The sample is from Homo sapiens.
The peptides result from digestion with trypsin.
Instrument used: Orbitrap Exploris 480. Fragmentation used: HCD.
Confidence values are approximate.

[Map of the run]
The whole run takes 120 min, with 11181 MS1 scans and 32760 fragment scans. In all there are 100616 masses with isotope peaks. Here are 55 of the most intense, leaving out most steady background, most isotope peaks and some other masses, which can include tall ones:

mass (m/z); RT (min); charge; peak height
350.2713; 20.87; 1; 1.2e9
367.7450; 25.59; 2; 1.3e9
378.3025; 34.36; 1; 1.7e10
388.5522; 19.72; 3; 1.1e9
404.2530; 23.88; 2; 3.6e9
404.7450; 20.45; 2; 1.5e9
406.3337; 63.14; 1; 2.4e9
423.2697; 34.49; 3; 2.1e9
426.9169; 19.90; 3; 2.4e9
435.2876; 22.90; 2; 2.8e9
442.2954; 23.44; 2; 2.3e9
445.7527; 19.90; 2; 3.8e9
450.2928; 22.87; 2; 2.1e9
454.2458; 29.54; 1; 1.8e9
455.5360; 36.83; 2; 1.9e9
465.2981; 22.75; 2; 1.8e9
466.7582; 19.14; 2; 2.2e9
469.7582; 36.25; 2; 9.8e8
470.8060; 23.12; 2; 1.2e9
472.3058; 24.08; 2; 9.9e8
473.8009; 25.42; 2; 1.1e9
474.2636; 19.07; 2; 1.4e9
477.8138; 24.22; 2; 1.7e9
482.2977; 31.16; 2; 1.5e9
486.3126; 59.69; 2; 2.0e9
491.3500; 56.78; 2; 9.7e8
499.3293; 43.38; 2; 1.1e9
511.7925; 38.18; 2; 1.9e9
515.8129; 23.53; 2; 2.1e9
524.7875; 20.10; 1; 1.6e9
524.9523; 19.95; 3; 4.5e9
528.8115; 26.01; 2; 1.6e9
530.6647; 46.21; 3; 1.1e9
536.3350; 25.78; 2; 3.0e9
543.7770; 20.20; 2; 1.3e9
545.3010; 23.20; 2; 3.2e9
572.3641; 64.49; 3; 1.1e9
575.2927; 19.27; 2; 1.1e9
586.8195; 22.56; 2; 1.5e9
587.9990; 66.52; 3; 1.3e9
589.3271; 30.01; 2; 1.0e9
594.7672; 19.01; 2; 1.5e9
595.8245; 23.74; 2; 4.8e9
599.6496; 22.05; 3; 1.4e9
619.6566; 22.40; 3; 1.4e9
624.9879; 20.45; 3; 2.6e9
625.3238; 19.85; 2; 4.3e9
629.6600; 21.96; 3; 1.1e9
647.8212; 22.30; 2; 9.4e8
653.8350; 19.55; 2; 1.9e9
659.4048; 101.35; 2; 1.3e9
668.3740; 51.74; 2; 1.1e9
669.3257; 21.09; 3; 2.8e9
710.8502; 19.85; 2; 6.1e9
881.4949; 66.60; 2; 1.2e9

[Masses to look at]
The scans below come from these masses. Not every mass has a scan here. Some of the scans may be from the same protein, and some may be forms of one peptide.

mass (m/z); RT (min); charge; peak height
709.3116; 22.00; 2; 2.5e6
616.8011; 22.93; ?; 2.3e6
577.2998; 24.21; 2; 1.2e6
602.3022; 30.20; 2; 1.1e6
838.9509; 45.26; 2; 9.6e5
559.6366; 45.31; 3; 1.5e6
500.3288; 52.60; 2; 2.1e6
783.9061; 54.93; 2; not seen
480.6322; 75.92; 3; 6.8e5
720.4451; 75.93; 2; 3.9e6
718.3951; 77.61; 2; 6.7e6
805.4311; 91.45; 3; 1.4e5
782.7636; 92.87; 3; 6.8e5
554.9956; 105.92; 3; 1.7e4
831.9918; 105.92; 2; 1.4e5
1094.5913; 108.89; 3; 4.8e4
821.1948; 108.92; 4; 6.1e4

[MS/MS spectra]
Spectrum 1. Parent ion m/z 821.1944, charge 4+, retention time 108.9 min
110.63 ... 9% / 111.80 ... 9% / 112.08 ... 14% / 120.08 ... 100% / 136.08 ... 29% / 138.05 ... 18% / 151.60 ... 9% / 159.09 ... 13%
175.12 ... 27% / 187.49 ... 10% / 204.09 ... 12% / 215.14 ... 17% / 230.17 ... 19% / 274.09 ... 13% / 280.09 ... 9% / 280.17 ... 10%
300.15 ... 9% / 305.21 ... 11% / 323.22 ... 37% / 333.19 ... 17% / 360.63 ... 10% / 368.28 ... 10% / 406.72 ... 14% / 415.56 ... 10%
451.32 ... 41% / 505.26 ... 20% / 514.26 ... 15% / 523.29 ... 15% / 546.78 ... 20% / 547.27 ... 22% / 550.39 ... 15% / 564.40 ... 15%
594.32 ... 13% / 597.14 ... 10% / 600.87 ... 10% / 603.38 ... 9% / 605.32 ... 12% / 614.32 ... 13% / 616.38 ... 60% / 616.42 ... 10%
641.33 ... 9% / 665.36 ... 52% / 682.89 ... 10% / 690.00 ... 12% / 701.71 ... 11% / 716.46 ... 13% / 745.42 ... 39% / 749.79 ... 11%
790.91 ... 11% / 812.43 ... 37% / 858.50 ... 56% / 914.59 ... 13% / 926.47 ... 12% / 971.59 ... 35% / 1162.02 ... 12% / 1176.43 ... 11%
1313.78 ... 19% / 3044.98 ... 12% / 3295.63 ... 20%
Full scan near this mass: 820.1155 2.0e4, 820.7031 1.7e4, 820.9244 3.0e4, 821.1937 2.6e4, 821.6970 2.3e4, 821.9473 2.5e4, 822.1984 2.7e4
Best match: [TMTpro]-M[Oxidation]AAAFNTTVAALEDELTQLILEGLISAR [highly likely, 90%]
Peak identities: 120.08 [imm F] | 175.12 [y1] | 215.14 [int LT] | 300.15 [int LEG] | 305.21 [whole tag] | 333.19 [y3] | 523.29 [b2] | 594.32 [b3] | 616.38 [y6] | 665.36 [b4] | 745.42 [y7] | 812.43 [b5] | 858.50 [y8] | 926.47 [b6] | 971.59 [y9] | 1313.78 [y12]

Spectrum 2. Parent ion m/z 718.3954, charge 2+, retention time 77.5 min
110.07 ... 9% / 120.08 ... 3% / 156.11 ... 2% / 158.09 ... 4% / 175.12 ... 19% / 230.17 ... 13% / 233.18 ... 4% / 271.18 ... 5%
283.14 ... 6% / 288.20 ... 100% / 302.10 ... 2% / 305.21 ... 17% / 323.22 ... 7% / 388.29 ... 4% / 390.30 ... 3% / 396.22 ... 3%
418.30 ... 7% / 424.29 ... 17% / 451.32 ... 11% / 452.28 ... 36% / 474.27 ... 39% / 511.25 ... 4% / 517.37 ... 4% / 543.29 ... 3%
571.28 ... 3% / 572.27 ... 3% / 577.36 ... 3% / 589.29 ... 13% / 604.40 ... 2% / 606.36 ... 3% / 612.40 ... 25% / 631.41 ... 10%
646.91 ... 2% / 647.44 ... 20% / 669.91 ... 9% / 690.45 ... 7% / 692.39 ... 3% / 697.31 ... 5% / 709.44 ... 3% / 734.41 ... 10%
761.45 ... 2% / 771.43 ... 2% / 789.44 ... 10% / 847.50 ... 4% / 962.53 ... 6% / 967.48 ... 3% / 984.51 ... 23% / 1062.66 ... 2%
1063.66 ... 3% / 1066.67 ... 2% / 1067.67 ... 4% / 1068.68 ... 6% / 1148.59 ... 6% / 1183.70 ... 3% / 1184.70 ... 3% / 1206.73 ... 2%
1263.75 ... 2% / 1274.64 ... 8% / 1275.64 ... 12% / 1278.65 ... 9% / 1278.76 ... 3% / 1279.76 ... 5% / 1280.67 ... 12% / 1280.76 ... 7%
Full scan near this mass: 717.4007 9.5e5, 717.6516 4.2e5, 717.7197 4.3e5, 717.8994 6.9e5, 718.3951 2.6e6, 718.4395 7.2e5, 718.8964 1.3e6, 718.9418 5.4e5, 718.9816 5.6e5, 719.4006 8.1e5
Best match: [TMTpro]-FPGQLN[Deamidated]ADLR [almost certain, 99%]
Peak identities: 120.08 [imm F] | 158.09 [y1-NH3] | 175.12 [y1] | 271.18 [y2-NH3] | 283.14 [int PGQ] | 288.20 [y2] | 302.10 [int N[Deamidated]AD] | 305.21 [whole tag] | 396.22 [int PGQL] | 424.29 [a1] | 452.28 [b1] | 474.27 [y4] | 511.25 [int PGQLN[Deamidated]] | 571.28 [y5-H2O] | 572.27 [y5-NH3] | 589.29 [y5] | 606.36 [b3] | 734.41 [b4] | 847.50 [b5] | 962.53 [b6] | 967.48 [y9-NH3] | 984.51 [y9] | 1148.59 [b8]

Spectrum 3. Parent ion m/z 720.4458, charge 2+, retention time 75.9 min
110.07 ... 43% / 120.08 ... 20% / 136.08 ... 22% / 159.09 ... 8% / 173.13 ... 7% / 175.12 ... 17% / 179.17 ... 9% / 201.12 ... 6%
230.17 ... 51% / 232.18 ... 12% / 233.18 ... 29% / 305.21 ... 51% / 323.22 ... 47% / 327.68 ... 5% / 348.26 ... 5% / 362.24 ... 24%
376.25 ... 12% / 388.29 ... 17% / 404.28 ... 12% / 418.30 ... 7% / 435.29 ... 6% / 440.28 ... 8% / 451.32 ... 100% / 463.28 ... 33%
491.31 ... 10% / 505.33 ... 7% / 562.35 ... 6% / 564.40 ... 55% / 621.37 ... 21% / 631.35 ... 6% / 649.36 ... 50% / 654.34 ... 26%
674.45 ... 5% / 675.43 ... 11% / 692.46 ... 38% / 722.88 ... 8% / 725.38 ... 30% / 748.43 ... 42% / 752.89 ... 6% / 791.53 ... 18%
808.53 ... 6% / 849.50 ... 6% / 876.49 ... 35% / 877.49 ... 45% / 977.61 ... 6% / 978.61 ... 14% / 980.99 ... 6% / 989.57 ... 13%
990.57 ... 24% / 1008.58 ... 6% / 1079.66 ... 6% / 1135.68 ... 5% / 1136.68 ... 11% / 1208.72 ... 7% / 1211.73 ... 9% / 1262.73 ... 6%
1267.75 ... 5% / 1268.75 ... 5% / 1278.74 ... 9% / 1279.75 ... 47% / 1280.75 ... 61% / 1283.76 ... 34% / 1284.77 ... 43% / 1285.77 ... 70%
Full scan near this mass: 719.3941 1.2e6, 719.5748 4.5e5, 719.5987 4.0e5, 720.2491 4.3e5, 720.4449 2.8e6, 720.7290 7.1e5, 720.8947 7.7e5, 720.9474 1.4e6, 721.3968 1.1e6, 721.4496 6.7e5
Best match: [TMTpro]-GTWVQLK[TMTpro] [almost certain, 99%]
Peak identities: 159.09 [imm W] | 305.21 [whole tag] | 362.24 [b1] | 435.29 [a2] | 451.32 [y1] | 463.28 [b2] | 564.40 [y2] | 621.37 [a3] | 631.35 [b3-H2O] | 649.36 [b3] | 674.45 [y3-H2O] | 675.43 [y3-NH3] | 692.46 [y3] | 748.43 [b4] | 791.53 [y4] | 876.49 [b5] | 977.61 [y5] | 989.57 [b6]

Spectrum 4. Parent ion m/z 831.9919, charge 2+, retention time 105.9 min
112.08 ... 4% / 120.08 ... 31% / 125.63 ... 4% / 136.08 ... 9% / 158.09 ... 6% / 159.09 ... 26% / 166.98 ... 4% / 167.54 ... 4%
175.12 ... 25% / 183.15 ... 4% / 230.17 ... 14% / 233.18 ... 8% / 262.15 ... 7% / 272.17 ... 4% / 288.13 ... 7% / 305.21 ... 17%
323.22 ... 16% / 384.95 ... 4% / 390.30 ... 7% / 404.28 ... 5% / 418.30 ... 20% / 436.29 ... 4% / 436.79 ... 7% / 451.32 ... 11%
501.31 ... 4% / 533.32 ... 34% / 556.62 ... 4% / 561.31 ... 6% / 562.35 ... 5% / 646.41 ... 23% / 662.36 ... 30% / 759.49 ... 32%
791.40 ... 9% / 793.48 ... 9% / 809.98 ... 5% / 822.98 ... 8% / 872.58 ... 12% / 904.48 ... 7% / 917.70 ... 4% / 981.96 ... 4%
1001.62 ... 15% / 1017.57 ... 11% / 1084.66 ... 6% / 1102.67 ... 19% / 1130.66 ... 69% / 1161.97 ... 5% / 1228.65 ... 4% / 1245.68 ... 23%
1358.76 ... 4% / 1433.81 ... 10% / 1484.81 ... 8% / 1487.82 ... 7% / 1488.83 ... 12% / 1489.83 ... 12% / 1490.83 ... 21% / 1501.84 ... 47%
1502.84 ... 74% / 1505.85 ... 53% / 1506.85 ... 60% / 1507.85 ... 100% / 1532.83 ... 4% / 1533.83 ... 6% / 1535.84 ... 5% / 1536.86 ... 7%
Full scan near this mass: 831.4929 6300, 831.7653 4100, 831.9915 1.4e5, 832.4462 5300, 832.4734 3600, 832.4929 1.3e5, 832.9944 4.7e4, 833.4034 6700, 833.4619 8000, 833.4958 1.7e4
Best match: [TMTpro]-LDLLLETWISR [almost certain, 99%]
Peak identities: 158.09 [y1-NH3] | 159.09 [imm W] | 175.12 [y1] | 262.15 [y2] | 305.21 [whole tag] | 390.30 [a1] | 418.30 [b1] | 533.32 [b2] | 561.31 [y4] | 646.41 [b3] | 662.36 [y5] | 759.49 [b4] | 791.40 [y6] | 822.98 [precursor-H2O++] | 872.58 [b5] | 904.48 [y7] | 1001.62 [b6] | 1017.57 [y8] | 1084.66 [b7-H2O] | 1102.67 [b7] | 1130.66 [y9] | 1228.65 [y10-NH3] | 1245.68 [y10]

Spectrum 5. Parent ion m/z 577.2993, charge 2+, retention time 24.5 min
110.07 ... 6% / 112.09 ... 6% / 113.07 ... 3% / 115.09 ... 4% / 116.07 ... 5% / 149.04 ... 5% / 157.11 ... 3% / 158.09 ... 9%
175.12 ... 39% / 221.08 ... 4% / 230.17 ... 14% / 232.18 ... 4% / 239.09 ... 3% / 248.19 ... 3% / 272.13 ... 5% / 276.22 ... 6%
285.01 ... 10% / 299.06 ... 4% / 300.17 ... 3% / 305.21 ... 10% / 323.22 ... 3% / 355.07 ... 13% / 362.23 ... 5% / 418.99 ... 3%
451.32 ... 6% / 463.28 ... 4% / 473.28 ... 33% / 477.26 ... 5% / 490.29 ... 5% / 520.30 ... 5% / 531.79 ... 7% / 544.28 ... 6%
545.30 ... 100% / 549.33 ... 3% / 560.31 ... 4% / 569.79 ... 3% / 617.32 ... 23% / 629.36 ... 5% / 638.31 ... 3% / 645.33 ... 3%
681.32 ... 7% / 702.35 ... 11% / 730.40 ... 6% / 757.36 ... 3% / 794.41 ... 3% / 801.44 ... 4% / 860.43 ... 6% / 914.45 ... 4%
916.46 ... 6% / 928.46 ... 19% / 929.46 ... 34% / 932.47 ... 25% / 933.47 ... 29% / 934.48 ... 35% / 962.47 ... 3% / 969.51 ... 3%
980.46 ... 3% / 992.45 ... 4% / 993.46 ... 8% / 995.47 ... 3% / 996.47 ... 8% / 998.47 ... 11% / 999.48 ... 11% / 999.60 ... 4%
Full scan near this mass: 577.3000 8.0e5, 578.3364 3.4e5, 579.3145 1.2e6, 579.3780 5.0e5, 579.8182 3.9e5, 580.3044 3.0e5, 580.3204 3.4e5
Best match: [TMTpro]-M[Oxidation]GGDIANR [more likely than not, 80%]; alternatively another sequence or form [less likely, 20%]
Peak identities: 112.09 [imm R-NH3] | 157.11 [y1-H2O] | 158.09 [y1-NH3] | 175.12 [y1] | 272.13 [y2-NH3] | 305.21 [whole tag] | 473.28 [y4] | 545.30 [precursor-CH4SO++] | 617.32 [b4-CH4SO] | 645.33 [y6] | 681.32 [b4] | 702.35 [y7] | 730.40 [b5-CH4SO] | 794.41 [b5] | 801.44 [b6-CH4SO]

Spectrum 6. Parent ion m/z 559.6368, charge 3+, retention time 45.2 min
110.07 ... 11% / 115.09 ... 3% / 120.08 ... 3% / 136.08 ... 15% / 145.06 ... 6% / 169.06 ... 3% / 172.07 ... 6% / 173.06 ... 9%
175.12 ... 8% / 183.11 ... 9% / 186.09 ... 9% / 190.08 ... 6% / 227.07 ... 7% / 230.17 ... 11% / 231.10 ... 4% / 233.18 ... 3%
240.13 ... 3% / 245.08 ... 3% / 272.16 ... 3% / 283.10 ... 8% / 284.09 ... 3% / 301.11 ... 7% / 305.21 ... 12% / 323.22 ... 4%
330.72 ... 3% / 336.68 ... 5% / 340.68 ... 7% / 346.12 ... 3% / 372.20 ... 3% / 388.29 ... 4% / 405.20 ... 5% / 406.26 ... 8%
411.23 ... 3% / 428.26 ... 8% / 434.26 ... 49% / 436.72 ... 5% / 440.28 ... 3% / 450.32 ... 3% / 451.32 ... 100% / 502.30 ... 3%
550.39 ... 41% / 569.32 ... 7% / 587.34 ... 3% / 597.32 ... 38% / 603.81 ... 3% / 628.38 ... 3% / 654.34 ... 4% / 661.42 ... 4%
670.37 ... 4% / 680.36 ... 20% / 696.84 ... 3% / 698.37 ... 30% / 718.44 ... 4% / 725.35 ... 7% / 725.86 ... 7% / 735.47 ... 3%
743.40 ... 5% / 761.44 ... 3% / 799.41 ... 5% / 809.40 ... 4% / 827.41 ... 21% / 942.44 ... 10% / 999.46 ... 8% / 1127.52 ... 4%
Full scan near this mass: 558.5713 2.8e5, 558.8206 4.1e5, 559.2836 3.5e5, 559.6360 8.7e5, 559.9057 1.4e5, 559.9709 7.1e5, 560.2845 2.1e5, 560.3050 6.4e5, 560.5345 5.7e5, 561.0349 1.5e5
Best match: [TMTpro]-EYTEDGQVK[TMTpro] [almost certain, 99%]
Peak identities: 136.08 [imm Y] | 145.06 [int DG-CO] | 173.06 [int DG] | 186.09 [int GQ] | 227.07 [int ED-H2O] | 231.10 [int TE] | 245.08 [int ED] | 301.11 [int DGQ] | 305.21 [whole tag] | 346.12 [int TED] | 406.26 [a1] | 434.26 [b1] | 451.32 [y1] | 550.39 [y2] | 569.32 [a2] | 597.32 [b2] | 661.42 [y3-NH3] | 670.37 [a3] | 680.36 [b3-H2O] | 698.37 [b3] | 718.44 [y4-NH3] | 735.47 [y4] | 799.41 [a4] | 809.40 [b4-H2O] | 827.41 [b4] | 942.44 [b5] | 999.46 [b6] | 1127.52 [b7]

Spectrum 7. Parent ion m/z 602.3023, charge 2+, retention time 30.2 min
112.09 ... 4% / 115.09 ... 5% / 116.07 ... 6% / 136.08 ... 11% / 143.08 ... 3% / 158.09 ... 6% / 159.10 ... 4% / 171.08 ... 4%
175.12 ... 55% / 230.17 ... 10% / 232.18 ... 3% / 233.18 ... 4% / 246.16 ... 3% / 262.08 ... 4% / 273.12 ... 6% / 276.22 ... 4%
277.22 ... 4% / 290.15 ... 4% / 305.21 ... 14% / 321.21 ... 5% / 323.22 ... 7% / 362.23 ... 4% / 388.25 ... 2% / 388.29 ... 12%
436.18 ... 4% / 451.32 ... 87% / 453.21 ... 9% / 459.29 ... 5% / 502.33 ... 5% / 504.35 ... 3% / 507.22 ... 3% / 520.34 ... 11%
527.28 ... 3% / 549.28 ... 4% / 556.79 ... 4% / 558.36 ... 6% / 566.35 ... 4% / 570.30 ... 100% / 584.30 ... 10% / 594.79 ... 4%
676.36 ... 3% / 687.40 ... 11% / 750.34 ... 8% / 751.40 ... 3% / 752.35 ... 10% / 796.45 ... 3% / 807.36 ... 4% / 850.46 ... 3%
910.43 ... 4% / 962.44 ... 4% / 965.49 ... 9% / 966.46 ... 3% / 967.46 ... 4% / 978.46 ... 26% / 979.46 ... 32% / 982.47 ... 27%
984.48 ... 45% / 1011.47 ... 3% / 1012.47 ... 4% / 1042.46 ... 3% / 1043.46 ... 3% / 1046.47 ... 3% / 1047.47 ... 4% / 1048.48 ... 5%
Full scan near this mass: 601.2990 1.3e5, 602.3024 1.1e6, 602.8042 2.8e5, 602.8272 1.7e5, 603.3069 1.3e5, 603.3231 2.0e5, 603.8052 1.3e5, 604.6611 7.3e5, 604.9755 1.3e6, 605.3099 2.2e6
Best match: [TMTpro]-M[Oxidation]AVEYDR [almost certain, 98%]
Peak identities: 112.09 [imm R-NH3] | 136.08 [imm Y] | 158.09 [y1-NH3] | 175.12 [y1] | 273.12 [y2-NH3] | 290.15 [y2] | 305.21 [whole tag] | 436.18 [y3-NH3] | 453.21 [y3] | 459.29 [b2-CH4SO] | 558.36 [b3-CH4SO] | 570.30 [precursor-CH4SO++] | 687.40 [b4-CH4SO] | 751.40 [b4] | 752.35 [y6] | 850.46 [b5-CH4SO] | 965.49 [b6-CH4SO] | 1011.47 [b6-H2O]

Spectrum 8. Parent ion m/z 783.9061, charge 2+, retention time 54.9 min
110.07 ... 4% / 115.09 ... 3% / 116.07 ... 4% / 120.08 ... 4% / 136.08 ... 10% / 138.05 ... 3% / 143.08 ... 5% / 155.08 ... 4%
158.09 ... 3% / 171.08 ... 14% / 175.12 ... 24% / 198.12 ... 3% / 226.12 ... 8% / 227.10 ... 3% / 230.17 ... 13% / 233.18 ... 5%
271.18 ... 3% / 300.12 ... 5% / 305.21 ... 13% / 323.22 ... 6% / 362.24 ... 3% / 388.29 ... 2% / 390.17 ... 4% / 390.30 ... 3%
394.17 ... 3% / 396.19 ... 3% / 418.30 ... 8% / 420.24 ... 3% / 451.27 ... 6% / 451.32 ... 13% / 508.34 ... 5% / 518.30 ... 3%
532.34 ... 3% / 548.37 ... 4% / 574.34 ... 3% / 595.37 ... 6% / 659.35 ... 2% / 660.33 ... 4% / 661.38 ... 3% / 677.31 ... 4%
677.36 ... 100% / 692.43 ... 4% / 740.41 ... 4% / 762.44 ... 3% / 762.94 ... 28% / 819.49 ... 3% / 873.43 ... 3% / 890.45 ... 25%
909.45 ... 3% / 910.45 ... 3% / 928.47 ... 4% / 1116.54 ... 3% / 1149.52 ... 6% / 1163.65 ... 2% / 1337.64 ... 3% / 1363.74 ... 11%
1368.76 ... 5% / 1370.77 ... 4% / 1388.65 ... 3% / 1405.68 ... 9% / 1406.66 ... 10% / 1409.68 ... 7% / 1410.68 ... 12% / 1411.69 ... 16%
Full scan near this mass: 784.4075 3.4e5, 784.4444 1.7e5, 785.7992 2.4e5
Best match: [TMTpro]-INENDPEYIR [almost certain, 99%]
Peak identities: 136.08 [imm Y] | 158.09 [y1-NH3] | 175.12 [y1] | 227.10 [int PE] | 271.18 [y2-NH3] | 305.21 [whole tag] | 390.17 [int PEY] | 390.30 [a1] | 418.30 [b1] | 451.27 [y3] | 532.34 [b2] | 659.35 [y5-H2O] | 660.33 [y5-NH3] | 661.38 [b3] | 677.36 [y5] | 873.43 [b5-NH3] | 890.45 [b5] | 1116.54 [b7] | 1149.52 [y9]

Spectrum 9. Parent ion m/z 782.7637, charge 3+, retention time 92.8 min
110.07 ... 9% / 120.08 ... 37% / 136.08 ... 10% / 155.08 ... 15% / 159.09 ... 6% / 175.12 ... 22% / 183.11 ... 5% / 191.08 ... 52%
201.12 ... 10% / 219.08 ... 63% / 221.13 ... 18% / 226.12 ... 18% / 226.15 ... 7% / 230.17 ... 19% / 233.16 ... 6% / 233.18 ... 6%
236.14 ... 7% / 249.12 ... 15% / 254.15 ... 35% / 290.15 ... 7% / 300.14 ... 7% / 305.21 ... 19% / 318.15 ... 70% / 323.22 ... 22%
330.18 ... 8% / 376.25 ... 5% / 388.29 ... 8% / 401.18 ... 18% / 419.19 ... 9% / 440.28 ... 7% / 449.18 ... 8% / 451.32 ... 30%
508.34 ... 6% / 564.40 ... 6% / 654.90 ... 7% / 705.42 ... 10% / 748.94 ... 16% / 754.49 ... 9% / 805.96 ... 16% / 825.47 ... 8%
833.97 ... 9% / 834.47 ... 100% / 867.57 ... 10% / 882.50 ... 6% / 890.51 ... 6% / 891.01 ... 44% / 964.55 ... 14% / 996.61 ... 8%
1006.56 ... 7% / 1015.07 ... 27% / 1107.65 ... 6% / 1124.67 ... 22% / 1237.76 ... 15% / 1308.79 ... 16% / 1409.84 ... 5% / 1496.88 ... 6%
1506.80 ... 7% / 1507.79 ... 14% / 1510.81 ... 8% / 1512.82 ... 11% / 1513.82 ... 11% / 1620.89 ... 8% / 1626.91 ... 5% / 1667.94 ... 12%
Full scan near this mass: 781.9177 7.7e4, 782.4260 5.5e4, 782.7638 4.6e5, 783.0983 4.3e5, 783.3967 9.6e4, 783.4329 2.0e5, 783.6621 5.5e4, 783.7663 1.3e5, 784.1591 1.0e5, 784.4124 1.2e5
Best match: M[Oxidation]AVTFIGNSTAIQELFK[TMTpro]R [almost certain, 99%]
Peak identities: 120.08 [imm F] | 155.08 [b2-CH4SO] | 175.12 [y1] | 183.11 [int VT-H2O] | 191.08 [a2] | 201.12 [int VT] | 219.08 [b2] | 221.13 [int TF-CO] | 249.12 [int TF] | 254.15 [b3-CH4SO] | 290.15 [a3] | 300.14 [b3-H2O] | 305.21 [whole tag] | 318.15 [b3] | 401.18 [b4-H2O] | 419.19 [b4] | 654.90 [y8++] | 705.42 [y9++] | 748.94 [y10++] | 754.49 [y3] | 805.96 [y11++] | 825.47 [y12-H2O++] | 834.47 [y12++] | 867.57 [y4] | 882.50 [y13-NH3++] | 891.01 [y13++] | 964.55 [y14++] | 996.61 [y5] | 1006.56 [y15-NH3++] | 1015.07 [y15++] | 1107.65 [y6-NH3] | 1124.67 [y6] | 1237.76 [y7] | 1308.79 [y8] | 1409.84 [y9] | 1496.88 [y10] | 1667.94 [y12]

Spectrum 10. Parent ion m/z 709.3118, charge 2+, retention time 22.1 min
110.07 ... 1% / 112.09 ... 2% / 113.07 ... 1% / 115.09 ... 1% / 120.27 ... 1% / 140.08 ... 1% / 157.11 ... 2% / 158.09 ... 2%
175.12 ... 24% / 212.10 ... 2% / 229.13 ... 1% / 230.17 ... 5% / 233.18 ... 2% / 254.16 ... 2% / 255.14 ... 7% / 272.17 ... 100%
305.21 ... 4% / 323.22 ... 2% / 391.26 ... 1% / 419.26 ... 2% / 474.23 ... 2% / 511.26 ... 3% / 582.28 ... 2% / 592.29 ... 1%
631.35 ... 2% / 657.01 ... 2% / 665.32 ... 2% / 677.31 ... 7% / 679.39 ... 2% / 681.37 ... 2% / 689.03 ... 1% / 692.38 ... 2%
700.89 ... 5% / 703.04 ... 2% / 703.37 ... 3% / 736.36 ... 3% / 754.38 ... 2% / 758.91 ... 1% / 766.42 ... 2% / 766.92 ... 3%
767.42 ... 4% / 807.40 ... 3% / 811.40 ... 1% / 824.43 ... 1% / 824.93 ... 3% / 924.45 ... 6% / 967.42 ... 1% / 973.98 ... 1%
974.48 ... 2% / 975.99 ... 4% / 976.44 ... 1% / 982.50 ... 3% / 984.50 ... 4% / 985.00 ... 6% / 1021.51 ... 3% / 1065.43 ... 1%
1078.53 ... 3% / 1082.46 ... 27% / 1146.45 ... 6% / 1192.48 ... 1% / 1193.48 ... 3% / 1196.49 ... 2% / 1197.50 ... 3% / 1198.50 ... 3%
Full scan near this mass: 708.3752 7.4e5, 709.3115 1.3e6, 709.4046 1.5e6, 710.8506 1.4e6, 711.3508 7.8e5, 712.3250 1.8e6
Best match: [TMTpro]-NM[Dioxidation]M[Oxidation]AAC[Carbamidomethyl]DPR [highly likely, 90%]
Peak identities: 112.09 [imm R-NH3] | 157.11 [y1-H2O] | 158.09 [y1-NH3] | 175.12 [y1] | 254.16 [y2-H2O] | 255.14 [y2-NH3] | 272.17 [y2] | 305.21 [whole tag] | 391.26 [a1] | 419.26 [b1] | 582.28 [b2] | 665.32 [b3-CH4SO] | 677.31 [precursor-CH4SO++] | 736.36 [b4-CH4SO] | 807.40 [b5-CH4SO] | 967.42 [b6-CH4SO] | 1082.46 [b7-CH4SO] | 1146.45 [b7]

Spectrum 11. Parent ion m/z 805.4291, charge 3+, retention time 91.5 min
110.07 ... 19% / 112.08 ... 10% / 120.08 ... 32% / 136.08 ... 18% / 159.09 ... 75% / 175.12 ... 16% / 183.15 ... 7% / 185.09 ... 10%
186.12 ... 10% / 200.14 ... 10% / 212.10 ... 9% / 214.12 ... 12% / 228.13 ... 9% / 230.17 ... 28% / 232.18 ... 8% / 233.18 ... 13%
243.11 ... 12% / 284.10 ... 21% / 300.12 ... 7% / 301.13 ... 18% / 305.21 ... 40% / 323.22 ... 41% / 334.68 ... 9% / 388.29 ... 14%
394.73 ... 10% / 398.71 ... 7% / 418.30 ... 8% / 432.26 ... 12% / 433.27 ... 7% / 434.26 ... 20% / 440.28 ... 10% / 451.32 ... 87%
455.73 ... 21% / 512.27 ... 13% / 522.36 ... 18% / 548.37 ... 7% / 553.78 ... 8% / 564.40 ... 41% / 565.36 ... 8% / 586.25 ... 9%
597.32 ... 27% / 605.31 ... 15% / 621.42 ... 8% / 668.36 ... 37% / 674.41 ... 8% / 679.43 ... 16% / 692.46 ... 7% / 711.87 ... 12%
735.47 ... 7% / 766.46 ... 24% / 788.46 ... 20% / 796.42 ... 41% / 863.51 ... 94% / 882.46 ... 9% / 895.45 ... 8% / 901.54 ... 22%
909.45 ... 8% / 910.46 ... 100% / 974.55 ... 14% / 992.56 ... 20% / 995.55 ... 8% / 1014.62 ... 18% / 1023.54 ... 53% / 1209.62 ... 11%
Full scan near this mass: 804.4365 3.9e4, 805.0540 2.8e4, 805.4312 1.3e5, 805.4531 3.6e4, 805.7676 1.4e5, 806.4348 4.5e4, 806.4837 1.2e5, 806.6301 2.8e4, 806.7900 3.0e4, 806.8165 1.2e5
Best match: [TMTpro]-EYAQNIWNVEPSDLK[TMTpro] [almost certain, 99%]
Peak identities: 136.08 [imm Y] | 159.09 [imm W] | 185.09 [int PS] | 186.12 [int NV-CO] | 200.14 [int NI-CO] | 214.12 [int NV] | 228.13 [int NI] | 243.11 [int QN] | 300.12 [int PSD] | 301.13 [int WN] | 305.21 [whole tag] | 432.26 [y5++] | 434.26 [b1] | 451.32 [y1] | 564.40 [y2] | 597.32 [b2] | 668.36 [b3] | 679.43 [y3] | 766.46 [y4] | 796.42 [b4] | 863.51 [y5] | 882.46 [a5] | 910.46 [b5] | 974.55 [y6-H2O] | 992.56 [y6] | 995.55 [a6] | 1023.54 [b6] | 1209.62 [b7]

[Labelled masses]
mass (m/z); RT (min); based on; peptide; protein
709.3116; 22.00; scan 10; [TMTpro]-NM[Dioxidation]M[Oxidation]AAC[Carbamidomethyl]DPR; TUBB (or a close relative)
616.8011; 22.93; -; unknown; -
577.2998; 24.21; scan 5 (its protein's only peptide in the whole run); [TMTpro]-M[Oxidation]GGDIANR (uncertain); PA2G4, if the peptide is right (rests on one peptide)
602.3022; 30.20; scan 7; [TMTpro]-M[Oxidation]AVEYDR; LFNG
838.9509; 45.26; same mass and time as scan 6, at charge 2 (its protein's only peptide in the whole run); [TMTpro]-EYTEDGQVK[TMTpro]; TMEM43 (rests on one peptide)
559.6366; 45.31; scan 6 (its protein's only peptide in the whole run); [TMTpro]-EYTEDGQVK[TMTpro]; TMEM43 (rests on one peptide)
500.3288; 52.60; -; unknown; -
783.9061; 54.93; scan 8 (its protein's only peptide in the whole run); [TMTpro]-INENDPEYIR; ADD3 (rests on one peptide)
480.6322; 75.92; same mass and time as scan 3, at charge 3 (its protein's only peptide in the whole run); [TMTpro]-GTWVQLK[TMTpro]; RPL21 (rests on one peptide)
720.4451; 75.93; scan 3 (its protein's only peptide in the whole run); [TMTpro]-GTWVQLK[TMTpro]; RPL21 (rests on one peptide)
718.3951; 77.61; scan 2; [TMTpro]-FPGQLN[Deamidated]ADLR; TUBB (or a close relative)
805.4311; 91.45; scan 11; [TMTpro]-EYAQNIWNVEPSDLK[TMTpro]; PYGL
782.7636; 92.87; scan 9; M[Oxidation]AVTFIGNSTAIQELFK[TMTpro]R; TUBB
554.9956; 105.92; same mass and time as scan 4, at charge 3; [TMTpro]-LDLLLETWISR; LFNG
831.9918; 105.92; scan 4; [TMTpro]-LDLLLETWISR; LFNG
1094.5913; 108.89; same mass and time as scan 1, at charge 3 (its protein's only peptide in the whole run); [TMTpro]-M[Oxidation]AAAFNTTVAALEDELTQLILEGLISAR; GPS1 (rests on one peptide)
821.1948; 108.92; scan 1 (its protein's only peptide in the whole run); [TMTpro]-M[Oxidation]AAAFNTTVAALEDELTQLILEGLISAR; GPS1 (rests on one peptide)

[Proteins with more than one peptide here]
- Scans 2, 9 and 10: 3 peptides of Tubulin beta chain (TUBB, P07437). These scans cover residues 242-251, 298-306 and 363-380 of its 444 residues. 2 of the peptides could also come from a close relative.
- Scans 4 and 7: 2 peptides of Beta-1,3-N-acetylglucosaminyltransferase lunatic fringe (LFNG, Q8NES3). These scans cover residues 130-140 and 181-187 of its 379 residues.